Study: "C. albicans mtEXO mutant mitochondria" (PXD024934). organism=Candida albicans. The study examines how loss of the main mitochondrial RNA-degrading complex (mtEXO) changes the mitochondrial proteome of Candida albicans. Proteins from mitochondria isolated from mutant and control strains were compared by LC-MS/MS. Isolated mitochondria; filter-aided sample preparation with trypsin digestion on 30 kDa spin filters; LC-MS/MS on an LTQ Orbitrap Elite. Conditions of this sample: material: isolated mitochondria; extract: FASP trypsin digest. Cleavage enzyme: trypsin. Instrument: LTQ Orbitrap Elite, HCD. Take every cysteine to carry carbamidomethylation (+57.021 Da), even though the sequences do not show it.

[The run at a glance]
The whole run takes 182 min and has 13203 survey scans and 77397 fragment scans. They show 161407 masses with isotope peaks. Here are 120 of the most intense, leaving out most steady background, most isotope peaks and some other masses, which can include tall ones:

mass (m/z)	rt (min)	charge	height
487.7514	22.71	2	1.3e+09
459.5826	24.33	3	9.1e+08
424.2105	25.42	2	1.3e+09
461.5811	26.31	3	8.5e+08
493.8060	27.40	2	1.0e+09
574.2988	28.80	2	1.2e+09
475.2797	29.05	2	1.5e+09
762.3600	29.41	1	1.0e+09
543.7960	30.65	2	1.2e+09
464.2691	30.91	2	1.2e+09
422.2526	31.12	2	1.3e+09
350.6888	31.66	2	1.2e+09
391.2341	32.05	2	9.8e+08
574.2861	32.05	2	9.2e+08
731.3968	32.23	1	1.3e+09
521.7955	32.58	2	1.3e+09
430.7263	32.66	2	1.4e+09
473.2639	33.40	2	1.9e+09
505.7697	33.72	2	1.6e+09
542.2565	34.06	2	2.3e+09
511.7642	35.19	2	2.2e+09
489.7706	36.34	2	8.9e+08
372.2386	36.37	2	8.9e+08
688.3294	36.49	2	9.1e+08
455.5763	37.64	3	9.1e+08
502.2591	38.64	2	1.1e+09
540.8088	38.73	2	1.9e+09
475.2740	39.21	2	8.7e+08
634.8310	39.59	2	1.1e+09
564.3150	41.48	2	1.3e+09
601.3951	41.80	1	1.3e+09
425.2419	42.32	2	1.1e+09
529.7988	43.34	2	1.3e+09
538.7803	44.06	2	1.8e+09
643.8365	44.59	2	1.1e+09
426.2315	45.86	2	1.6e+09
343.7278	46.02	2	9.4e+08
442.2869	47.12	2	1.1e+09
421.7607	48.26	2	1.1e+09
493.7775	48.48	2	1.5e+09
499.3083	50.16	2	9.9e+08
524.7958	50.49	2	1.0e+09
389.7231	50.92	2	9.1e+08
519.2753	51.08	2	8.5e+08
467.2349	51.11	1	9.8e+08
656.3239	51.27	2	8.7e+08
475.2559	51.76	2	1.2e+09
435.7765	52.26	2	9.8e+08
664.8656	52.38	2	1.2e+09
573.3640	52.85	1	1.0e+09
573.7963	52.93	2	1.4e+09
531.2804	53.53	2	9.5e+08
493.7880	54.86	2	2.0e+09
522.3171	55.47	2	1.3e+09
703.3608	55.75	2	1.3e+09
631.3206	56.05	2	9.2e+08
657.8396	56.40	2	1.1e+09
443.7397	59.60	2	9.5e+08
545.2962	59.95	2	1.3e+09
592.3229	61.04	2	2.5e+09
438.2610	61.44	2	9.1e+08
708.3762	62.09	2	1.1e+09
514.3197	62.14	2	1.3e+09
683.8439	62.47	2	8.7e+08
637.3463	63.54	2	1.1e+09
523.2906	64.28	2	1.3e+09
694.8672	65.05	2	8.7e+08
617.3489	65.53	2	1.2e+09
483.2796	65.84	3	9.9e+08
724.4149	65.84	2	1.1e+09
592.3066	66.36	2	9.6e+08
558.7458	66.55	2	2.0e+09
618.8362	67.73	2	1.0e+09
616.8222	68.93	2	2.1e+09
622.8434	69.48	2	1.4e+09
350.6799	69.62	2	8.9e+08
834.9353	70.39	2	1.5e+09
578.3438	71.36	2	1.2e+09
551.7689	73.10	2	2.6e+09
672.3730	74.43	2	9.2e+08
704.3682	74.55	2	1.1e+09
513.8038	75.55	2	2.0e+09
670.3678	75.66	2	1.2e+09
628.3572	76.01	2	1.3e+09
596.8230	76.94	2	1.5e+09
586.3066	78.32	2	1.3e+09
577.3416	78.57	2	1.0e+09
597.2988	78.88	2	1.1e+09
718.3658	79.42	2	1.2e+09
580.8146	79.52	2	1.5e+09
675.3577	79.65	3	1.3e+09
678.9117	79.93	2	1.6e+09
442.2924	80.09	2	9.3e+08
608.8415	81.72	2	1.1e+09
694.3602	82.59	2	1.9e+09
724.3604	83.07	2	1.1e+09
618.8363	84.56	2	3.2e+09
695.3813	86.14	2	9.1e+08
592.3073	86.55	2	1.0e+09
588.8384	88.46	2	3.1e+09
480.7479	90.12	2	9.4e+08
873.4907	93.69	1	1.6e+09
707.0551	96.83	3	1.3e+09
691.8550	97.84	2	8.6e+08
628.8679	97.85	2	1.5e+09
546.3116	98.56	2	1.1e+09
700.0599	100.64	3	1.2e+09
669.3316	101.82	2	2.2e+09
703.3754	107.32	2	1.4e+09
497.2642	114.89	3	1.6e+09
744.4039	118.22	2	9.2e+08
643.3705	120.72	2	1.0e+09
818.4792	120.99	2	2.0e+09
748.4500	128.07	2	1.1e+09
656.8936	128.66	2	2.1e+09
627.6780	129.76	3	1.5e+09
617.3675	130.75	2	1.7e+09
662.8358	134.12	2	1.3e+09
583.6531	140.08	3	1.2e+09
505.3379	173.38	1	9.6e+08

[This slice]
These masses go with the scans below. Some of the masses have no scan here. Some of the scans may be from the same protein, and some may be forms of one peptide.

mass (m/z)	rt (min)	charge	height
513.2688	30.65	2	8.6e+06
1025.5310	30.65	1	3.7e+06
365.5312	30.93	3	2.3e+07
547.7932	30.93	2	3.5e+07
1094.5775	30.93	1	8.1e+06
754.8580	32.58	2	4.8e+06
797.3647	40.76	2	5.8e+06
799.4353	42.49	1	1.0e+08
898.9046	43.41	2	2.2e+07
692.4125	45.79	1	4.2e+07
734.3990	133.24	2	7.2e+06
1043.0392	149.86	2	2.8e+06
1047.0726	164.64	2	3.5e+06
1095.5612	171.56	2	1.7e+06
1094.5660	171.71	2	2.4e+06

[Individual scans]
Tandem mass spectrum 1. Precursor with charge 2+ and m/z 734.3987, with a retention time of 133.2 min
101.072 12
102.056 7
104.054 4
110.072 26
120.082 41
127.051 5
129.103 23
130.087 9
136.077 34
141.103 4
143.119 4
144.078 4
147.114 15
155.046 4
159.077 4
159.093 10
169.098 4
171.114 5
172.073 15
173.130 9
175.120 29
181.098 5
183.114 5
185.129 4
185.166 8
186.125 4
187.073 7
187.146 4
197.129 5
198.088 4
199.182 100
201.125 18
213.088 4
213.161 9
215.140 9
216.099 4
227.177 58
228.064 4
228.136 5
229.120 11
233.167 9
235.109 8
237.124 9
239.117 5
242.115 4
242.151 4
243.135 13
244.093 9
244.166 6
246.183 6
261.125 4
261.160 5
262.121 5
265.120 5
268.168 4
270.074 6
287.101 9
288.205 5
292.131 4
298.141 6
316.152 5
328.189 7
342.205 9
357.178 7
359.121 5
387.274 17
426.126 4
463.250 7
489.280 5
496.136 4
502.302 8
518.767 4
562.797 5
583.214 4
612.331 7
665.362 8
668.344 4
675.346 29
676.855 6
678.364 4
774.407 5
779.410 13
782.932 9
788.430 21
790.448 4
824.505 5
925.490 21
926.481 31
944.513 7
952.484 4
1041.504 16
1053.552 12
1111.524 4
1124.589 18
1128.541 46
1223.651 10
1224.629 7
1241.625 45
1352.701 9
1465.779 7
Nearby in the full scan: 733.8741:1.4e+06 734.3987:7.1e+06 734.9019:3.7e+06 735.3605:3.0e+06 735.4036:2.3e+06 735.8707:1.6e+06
Ion assignments: {"Imm-F": 120.082, "Imm-Y": 136.077, "internal LS-CO": 173.130, "y1": 175.120, "internal LS-H2O": 183.114, "internal VL-CO": 185.166, "a2": 199.182, "internal LS": 201.125, "internal VL": 213.161, "b2": 227.177, "internal FN": 262.121, "y2": 288.205, "internal LSD-H2O": 298.141, "internal LSD": 316.152, "internal DVL": 328.189, "y3": 387.274, "y4": 502.302, "y5": 665.362, "y6": 779.410, "y7": 926.481, "y8": 1041.504, "y9": 1128.541, "y10": 1241.625}
Candidate peptides: {"LILSDFNYDVLR": "confident"}
Source protein: protein-histidine N-methyltransferase (FOB64_005849, A0A8H6F066)

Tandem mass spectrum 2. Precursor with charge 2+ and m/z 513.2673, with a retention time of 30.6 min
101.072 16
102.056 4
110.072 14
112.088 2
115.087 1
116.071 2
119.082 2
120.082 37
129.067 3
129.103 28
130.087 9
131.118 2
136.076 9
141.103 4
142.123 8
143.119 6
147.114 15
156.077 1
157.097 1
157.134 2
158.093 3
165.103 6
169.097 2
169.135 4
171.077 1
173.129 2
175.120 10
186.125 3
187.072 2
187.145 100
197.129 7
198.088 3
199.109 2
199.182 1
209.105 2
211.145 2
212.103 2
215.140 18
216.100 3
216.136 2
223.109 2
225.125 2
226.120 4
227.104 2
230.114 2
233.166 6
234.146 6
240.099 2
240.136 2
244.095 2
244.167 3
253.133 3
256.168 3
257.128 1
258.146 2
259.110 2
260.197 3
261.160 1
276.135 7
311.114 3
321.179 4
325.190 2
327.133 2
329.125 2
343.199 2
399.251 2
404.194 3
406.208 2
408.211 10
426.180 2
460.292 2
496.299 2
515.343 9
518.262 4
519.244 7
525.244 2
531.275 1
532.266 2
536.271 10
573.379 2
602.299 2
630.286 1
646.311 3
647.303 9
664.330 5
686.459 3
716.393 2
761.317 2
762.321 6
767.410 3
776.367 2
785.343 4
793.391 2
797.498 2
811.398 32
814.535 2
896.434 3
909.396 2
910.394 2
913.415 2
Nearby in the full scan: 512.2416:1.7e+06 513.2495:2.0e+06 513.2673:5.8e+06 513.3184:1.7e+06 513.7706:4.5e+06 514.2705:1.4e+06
Ion assignments: {"Imm-Q": 101.072, "Imm-F": 120.082, "y1-H2O": 129.103, "y1-NH3": 130.087, "y1": 147.114, "a2": 187.145, "b2-H2O": 197.129, "internal QS-H2O": 198.088, "b2": 215.140, "internal QS": 216.100, "y2-H2O": 216.136, "internal IF-CO": 233.166, "y2": 234.146, "internal QQ": 257.128, "internal IF": 261.160, "internal FQ": 276.135, "y3": 321.179, "internal FQQ": 404.194, "y7++": 406.208, "y4": 408.211, "y5-H2O": 518.262, "y5-NH3": 519.244, "y5": 536.271, "y6-NH3": 647.303, "y6": 664.330, "y7-H2O": 793.391, "y7": 811.398}
Candidate peptides: {"TIFQQSSSK": "confident"}
Source protein: protein-histidine N-methyltransferase (FOB64_005849, A0A8H6F066)

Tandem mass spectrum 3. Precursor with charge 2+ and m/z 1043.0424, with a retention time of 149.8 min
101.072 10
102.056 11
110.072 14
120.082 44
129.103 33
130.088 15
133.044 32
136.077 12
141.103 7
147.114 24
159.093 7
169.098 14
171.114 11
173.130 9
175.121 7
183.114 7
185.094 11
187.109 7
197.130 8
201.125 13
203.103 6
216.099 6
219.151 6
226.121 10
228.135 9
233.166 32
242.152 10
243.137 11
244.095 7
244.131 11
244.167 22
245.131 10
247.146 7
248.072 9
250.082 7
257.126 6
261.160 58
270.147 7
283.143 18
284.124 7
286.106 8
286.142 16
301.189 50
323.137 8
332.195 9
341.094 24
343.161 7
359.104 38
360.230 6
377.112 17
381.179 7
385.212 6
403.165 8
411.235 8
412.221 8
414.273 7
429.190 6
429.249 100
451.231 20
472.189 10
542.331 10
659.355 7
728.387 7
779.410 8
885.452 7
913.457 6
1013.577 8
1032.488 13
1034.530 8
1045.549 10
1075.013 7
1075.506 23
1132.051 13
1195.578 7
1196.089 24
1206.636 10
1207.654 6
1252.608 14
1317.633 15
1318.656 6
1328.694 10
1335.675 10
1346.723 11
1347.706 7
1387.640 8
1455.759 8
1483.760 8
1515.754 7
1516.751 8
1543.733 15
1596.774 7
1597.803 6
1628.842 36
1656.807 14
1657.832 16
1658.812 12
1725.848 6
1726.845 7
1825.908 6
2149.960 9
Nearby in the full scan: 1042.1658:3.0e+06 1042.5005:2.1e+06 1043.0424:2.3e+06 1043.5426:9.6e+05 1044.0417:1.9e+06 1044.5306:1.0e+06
Ion assignments: -
Candidate peptides: unknown

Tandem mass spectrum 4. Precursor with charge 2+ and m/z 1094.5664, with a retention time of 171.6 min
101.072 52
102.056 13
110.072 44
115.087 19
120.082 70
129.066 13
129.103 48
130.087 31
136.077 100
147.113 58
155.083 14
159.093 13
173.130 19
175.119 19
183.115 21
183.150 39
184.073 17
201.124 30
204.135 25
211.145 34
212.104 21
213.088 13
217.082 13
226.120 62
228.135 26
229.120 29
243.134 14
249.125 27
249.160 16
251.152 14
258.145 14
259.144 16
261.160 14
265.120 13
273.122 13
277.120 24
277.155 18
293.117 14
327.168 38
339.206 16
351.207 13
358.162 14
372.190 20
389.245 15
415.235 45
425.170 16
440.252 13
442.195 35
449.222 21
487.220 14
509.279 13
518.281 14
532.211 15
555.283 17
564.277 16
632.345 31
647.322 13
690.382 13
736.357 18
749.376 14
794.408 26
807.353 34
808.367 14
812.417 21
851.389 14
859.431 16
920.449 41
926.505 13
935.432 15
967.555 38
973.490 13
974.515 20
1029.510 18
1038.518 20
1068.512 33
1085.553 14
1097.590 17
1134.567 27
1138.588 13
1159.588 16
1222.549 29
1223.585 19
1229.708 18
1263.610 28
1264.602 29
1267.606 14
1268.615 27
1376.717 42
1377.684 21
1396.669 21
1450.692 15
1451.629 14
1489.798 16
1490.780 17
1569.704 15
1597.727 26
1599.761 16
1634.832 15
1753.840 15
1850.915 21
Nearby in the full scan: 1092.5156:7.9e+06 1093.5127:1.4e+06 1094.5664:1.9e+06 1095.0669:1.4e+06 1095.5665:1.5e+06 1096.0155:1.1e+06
Ion assignments: {"Imm-Q": 101.072, "Imm-E": 102.056, "y1-H2O": 129.103, "y1-NH3": 130.087, "y1": 147.113, "a2": 183.150, "b2": 211.145, "y2-H2O": 258.145, "internal PQT": 327.168, "b3": 339.206, "y3": 389.245, "b4": 440.252, "internal PQTD": 442.195, "y4": 518.281, "internal ICEE": 532.211, "b5": 555.283, "y5": 647.322, "b8-H2O": 794.408, "y6": 807.353, "b8": 812.417, "y7": 920.449, "y18-NH3++": 1029.510, "parent-H2O++": 1085.553, "y9": 1134.567, "y10": 1263.610, "y11": 1376.717, "y12": 1489.798}
Candidate peptides: {"LPQTDGSIIETIICEELEK": "confident"}
Source protein: UDP-N-acetylglucosamine transferase subunit ALG13 (ALG13, Q5ABE5)

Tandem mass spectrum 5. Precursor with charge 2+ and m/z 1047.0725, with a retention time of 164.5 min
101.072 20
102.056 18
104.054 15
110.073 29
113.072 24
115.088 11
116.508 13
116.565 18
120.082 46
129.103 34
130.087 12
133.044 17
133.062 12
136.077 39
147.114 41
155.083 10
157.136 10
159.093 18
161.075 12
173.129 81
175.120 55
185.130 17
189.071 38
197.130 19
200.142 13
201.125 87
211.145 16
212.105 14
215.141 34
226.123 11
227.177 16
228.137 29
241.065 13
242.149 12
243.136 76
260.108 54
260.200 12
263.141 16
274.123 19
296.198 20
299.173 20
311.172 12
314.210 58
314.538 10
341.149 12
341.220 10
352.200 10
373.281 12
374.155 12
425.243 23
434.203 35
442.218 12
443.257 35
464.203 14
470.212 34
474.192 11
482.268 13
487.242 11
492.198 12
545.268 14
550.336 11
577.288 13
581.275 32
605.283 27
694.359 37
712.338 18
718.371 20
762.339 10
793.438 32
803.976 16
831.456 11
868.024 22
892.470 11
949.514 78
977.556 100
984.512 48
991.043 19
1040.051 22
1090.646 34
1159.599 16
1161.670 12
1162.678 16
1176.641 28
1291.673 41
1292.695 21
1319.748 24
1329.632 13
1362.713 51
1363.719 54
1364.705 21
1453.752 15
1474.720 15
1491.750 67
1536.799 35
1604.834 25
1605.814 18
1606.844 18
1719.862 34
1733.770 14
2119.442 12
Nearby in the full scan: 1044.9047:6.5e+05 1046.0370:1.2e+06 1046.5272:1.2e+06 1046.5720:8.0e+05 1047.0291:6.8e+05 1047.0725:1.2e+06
Ion assignments: {"Imm-E": 102.056, "Imm-F": 120.082, "y1-H2O": 129.103, "y1-NH3": 130.087, "Imm-C(cam)": 133.044, "y1": 147.114, "a2": 173.129, "b2": 201.125, "y2": 260.200, "b3-H2O": 296.198, "b3": 314.210, "y3": 373.281, "b4-H2O": 425.243, "b4": 443.257, "internal PSCF": 492.198, "internal PSCFL": 605.283, "y8": 977.556, "y9": 1090.646, "y10": 1161.670, "y10 13C": 1162.678, "y12": 1319.748, "y14": 1536.799, "b16": 1719.862}
Candidate peptides: {"SILELGCGTALPSCFLLLK as its M+1 isotope": "confident"}
Source protein: protein-histidine N-methyltransferase (FOB64_005849, A0A8H6F066)

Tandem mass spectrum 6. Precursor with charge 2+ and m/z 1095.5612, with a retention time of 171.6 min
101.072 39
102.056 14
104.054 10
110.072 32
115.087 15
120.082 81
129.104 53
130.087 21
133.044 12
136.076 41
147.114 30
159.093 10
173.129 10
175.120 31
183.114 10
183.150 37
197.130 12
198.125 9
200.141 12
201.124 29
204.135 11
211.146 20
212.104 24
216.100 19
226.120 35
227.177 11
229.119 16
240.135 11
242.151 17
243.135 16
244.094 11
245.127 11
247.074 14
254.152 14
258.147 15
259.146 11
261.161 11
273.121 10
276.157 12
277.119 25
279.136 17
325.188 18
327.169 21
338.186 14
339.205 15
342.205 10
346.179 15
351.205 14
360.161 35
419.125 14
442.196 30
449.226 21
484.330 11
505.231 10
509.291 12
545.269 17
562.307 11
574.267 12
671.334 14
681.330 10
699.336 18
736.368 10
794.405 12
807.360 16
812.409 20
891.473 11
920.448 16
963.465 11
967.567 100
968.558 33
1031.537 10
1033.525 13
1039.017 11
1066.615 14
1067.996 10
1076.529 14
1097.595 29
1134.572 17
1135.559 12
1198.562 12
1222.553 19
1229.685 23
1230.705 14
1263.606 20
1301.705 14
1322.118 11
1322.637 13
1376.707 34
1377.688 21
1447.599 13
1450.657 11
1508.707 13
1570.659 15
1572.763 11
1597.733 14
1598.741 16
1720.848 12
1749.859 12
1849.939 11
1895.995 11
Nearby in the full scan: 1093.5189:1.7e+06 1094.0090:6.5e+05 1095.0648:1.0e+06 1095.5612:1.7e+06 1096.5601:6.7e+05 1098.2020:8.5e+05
Ion assignments: {"Imm-Q": 101.072, "Imm-E": 102.056, "y1-H2O": 129.104, "y1-NH3": 130.087, "Imm-C(cam)": 133.044, "y1": 147.114, "a2": 183.150, "b2": 211.146, "y2-H2O": 258.147, "y2": 276.157, "b3": 339.205, "b7-H2O": 681.330, "b7": 699.336, "b8-H2O": 794.405, "y6": 807.360, "y7": 920.448, "y8": 1033.525, "y9": 1134.572, "y11": 1376.707, "y16": 1849.939}
Candidate peptides: {"LPQTDGSIIETIICEELEK as its M+2 isotope": "confident"}
Source protein: UDP-N-acetylglucosamine transferase subunit ALG13 (ALG13, Q5ABE5)

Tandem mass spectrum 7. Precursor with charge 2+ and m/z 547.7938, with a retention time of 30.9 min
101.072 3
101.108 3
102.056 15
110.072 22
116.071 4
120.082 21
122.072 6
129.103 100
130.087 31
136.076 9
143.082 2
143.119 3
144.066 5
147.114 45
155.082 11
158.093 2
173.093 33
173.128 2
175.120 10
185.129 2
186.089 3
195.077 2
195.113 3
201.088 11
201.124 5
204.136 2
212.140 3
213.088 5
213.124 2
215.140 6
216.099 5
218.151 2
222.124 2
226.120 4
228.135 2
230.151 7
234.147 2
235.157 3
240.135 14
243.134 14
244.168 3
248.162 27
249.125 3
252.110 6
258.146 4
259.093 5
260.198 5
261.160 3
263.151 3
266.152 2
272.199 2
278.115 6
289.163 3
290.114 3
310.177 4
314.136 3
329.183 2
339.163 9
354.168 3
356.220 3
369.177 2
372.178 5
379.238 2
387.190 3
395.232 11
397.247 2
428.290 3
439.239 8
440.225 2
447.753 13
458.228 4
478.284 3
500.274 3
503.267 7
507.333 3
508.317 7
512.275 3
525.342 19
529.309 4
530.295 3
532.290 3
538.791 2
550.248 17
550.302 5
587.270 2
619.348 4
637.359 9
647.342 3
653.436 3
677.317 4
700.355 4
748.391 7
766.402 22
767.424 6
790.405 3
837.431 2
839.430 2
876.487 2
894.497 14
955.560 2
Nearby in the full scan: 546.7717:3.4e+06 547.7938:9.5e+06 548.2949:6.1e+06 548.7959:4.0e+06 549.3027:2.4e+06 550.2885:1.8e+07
Ion assignments: {"Imm-K": 101.108, "Imm-E": 102.056, "Imm-F": 120.082, "y1-H2O": 129.103, "y1-NH3": 130.087, "y1": 147.114, "a2": 173.093, "b2": 201.088, "internal EL-CO": 215.140, "y2-H2O": 230.151, "internal EK-H2O": 240.135, "internal EL": 243.134, "y2": 248.162, "internal FT": 249.125, "internal EK": 258.146, "internal EE": 259.093, "internal LF": 261.160, "y5-H2O++": 310.177, "b3": 329.183, "internal EEL-H2O": 354.168, "internal EKE-H2O": 369.177, "internal EEL": 372.178, "internal EKE": 387.190, "y3": 395.232, "y7-NH3++": 439.239, "y7++": 447.753, "b4": 458.228, "internal KEEL": 500.274, "y8-H2O++": 503.267, "y4": 508.317, "y8++": 512.275, "parent-H2O++": 538.791, "b5": 587.270, "y5-H2O": 619.348, "y5": 637.359, "b6": 700.355, "y6-H2O": 748.391, "y6": 766.402, "y7-H2O": 876.487, "y7": 894.497}
Candidate peptides: {"AEKEELFTK": "confident"}
Source protein: Ftr2p (FTR2, A0A1D8PFV2)

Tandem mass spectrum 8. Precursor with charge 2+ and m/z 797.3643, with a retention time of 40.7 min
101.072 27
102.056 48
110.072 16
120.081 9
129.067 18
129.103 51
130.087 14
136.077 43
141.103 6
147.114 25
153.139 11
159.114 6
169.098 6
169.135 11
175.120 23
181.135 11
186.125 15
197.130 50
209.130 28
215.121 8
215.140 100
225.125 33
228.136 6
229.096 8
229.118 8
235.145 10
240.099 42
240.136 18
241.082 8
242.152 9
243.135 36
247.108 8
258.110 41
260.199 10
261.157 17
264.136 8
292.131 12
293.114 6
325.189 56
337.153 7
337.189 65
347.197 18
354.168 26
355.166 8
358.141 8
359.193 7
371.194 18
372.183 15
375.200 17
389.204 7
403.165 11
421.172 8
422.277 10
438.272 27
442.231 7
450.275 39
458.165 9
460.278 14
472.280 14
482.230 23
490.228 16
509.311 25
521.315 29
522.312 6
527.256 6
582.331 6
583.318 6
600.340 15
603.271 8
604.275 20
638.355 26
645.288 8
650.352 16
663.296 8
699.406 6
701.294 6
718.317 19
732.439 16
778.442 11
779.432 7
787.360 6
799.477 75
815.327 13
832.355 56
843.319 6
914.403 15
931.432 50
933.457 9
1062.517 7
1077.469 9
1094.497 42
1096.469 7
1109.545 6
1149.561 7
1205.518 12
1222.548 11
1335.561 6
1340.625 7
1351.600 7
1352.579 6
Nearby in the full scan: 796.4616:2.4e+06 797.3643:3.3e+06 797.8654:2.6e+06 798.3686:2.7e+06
Ion assignments: {"Imm-Q": 101.072, "a1": 102.056, "y1-H2O": 129.103, "y1-NH3": 130.087, "Imm-Y": 136.077, "y1": 147.114, "a2": 215.140, "b2-H2O": 225.125, "b2": 243.135, "y2": 261.157, "b3-H2O": 354.168, "internal LEQ": 371.194, "b3": 372.183, "y3": 375.200, "internal EQY-H2O": 403.165, "internal EQY": 421.172, "internal NNND": 458.165, "b4-H2O": 482.230, "y4": 490.228, "y10-NH3++": 603.271, "y5": 604.275, "b5-H2O": 645.288, "b5": 663.296, "y6-NH3": 701.294, "y6": 718.317, "y7-NH3": 815.327, "y7": 832.355, "y8-NH3": 914.403, "y8": 931.432, "y9-NH3": 1077.469, "y9": 1094.497, "y10-NH3": 1205.518, "y10": 1222.548, "y11": 1351.600}
Candidate peptides: {"ELEQYVNNNDNNK": "confident"}
Source protein: UDP-N-acetylglucosamine transferase subunit ALG13 (ALG13, Q5ABE5)

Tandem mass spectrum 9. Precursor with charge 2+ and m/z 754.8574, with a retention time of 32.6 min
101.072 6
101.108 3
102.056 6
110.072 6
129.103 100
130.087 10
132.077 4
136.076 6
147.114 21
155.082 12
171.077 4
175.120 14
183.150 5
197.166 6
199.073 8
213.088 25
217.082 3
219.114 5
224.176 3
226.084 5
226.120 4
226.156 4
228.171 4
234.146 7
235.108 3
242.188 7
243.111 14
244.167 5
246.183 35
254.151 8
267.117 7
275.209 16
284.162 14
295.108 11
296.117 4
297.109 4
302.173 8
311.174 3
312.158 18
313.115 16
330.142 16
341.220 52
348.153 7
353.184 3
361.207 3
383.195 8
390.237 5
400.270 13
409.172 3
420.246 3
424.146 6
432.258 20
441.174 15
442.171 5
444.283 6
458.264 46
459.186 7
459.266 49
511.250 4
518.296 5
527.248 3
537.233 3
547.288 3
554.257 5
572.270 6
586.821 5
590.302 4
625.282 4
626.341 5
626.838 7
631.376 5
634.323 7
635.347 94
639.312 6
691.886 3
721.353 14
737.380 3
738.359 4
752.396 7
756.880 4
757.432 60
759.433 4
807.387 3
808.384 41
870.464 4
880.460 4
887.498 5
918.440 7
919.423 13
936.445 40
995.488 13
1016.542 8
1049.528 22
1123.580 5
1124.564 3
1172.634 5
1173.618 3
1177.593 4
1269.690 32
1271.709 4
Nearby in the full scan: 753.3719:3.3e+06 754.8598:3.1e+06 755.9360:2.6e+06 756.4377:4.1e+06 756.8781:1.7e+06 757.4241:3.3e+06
Ion assignments: {"Imm-Q": 101.072, "a1": 102.056, "y1": 175.120, "b2-H2O": 199.073, "b2": 217.082, "b3-H2O": 313.115, "internal SNQ": 330.142, "y4": 432.258, "b4-H2O": 441.174, "b4": 459.186, "y5": 547.288, "b5-H2O": 554.257, "b5": 572.270, "y6": 634.323, "y7": 721.353, "y8": 808.384, "y9-H2O": 918.440, "y9-NH3": 919.423, "y9": 936.445, "y10": 1049.528, "y11": 1177.593}
Candidate peptides: {"ESNQLQSSSDSGLR as its M+1 isotope": "confident"}
Source protein: protein-histidine N-methyltransferase (FOB64_005849, A0A8H6F066)

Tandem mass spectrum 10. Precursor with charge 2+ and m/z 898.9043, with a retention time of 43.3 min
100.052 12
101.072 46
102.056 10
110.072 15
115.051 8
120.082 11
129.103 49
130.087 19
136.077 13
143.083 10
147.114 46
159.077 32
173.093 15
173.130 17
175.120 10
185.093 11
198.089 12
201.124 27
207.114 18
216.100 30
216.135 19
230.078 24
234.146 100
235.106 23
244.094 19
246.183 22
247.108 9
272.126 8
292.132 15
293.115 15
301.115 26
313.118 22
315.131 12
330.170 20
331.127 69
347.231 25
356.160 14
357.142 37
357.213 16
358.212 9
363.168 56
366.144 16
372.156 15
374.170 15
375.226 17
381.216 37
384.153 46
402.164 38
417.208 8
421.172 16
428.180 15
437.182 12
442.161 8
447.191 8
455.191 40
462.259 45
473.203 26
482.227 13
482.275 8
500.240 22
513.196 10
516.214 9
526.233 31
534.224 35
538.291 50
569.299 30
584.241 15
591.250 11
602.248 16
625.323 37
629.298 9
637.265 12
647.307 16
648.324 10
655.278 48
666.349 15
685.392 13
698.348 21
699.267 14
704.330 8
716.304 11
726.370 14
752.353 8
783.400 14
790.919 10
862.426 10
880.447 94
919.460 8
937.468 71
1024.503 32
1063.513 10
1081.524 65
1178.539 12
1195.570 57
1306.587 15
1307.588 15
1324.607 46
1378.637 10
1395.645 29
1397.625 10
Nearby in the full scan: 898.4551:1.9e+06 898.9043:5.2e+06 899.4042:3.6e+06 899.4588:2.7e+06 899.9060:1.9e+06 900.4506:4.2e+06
Ion assignments: {"Imm-E": 102.056, "internal GG": 115.051, "y1-H2O": 129.103, "y1-NH3": 130.087, "Imm-Y": 136.077, "internal AA": 143.083, "y1": 147.114, "b2": 159.077, "internal IS-CO": 173.130, "b3-H2O": 198.089, "internal IS": 201.124, "b3": 216.100, "y2-H2O": 216.135, "internal GGD": 230.078, "y2": 234.146, "internal EN": 244.094, "internal AAE": 272.126, "internal ENG": 301.115, "b4-H2O": 313.118, "internal AEN": 315.131, "b4": 331.127, "y3": 347.231, "internal AENG": 372.156, "a5": 374.170, "b5-H2O": 384.153, "b5": 402.164, "b6-H2O": 455.191, "y4": 462.259, "b6": 473.203, "internal PGTYD": 534.224, "b7-H2O": 584.241, "b7": 602.248, "y5": 625.323, "internal PGTYDI": 647.307, "b8-NH3": 699.267, "y6": 726.370, "y7": 783.400, "y8": 880.447, "y9-H2O": 919.460, "y9": 937.468, "y10": 1024.503, "y11-H2O": 1063.513, "y11": 1081.524, "y12-NH3": 1178.539, "y12": 1195.570, "y13-NH3": 1307.588, "y13": 1324.607, "y14": 1395.645}
Candidate peptides: {"TGGDAAENGSGPGTYDISK": "confident"}
Source protein: Ftr2p (FTR2, A0A1D8PFV2)

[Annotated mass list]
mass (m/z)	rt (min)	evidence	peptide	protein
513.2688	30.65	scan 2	TIFQQSSSK	protein-histidine N-methyltransferase (A0A8H6F066)
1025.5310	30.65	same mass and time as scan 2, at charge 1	TIFQQSSSK	protein-histidine N-methyltransferase (A0A8H6F066)
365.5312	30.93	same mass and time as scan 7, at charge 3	AEKEELFTK	FTR2
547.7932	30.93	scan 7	AEKEELFTK	FTR2
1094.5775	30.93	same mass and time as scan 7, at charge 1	AEKEELFTK	FTR2
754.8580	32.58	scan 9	ESNQLQSSSDSGLR as its M+1 isotope	protein-histidine N-methyltransferase (A0A8H6F066)
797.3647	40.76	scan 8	ELEQYVNNNDNNK	ALG13
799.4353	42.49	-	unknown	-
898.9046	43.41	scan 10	TGGDAAENGSGPGTYDISK	FTR2
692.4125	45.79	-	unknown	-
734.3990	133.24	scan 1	LILSDFNYDVLR	protein-histidine N-methyltransferase (A0A8H6F066)
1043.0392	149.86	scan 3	unknown	-
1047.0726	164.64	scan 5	SILELGCGTALPSCFLLLK as its M+1 isotope	protein-histidine N-methyltransferase (A0A8H6F066)
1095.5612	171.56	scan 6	LPQTDGSIIETIICEELEK as its M+2 isotope	ALG13
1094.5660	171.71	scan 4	LPQTDGSIIETIICEELEK	ALG13

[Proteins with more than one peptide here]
- Scans 1, 2, 5 and 9: 4 peptides of protein-histidine N-methyltransferase (FOB64_005849, A0A8H6F066). These scans cover residues 146-164, 171-196 and 316-324 of its 414 residues.
- Scans 4, 6 and 8: 2 peptides of UDP-N-acetylglucosamine transferase subunit ALG13 (ALG13, Q5ABE5). These scans cover residues 242-254 and 275-293 of its 293 residues.
- Scans 7 and 10: 2 peptides of Ftr2p (FTR2, A0A1D8PFV2). These scans cover residues 241-259 and 347-355 of its 382 residues.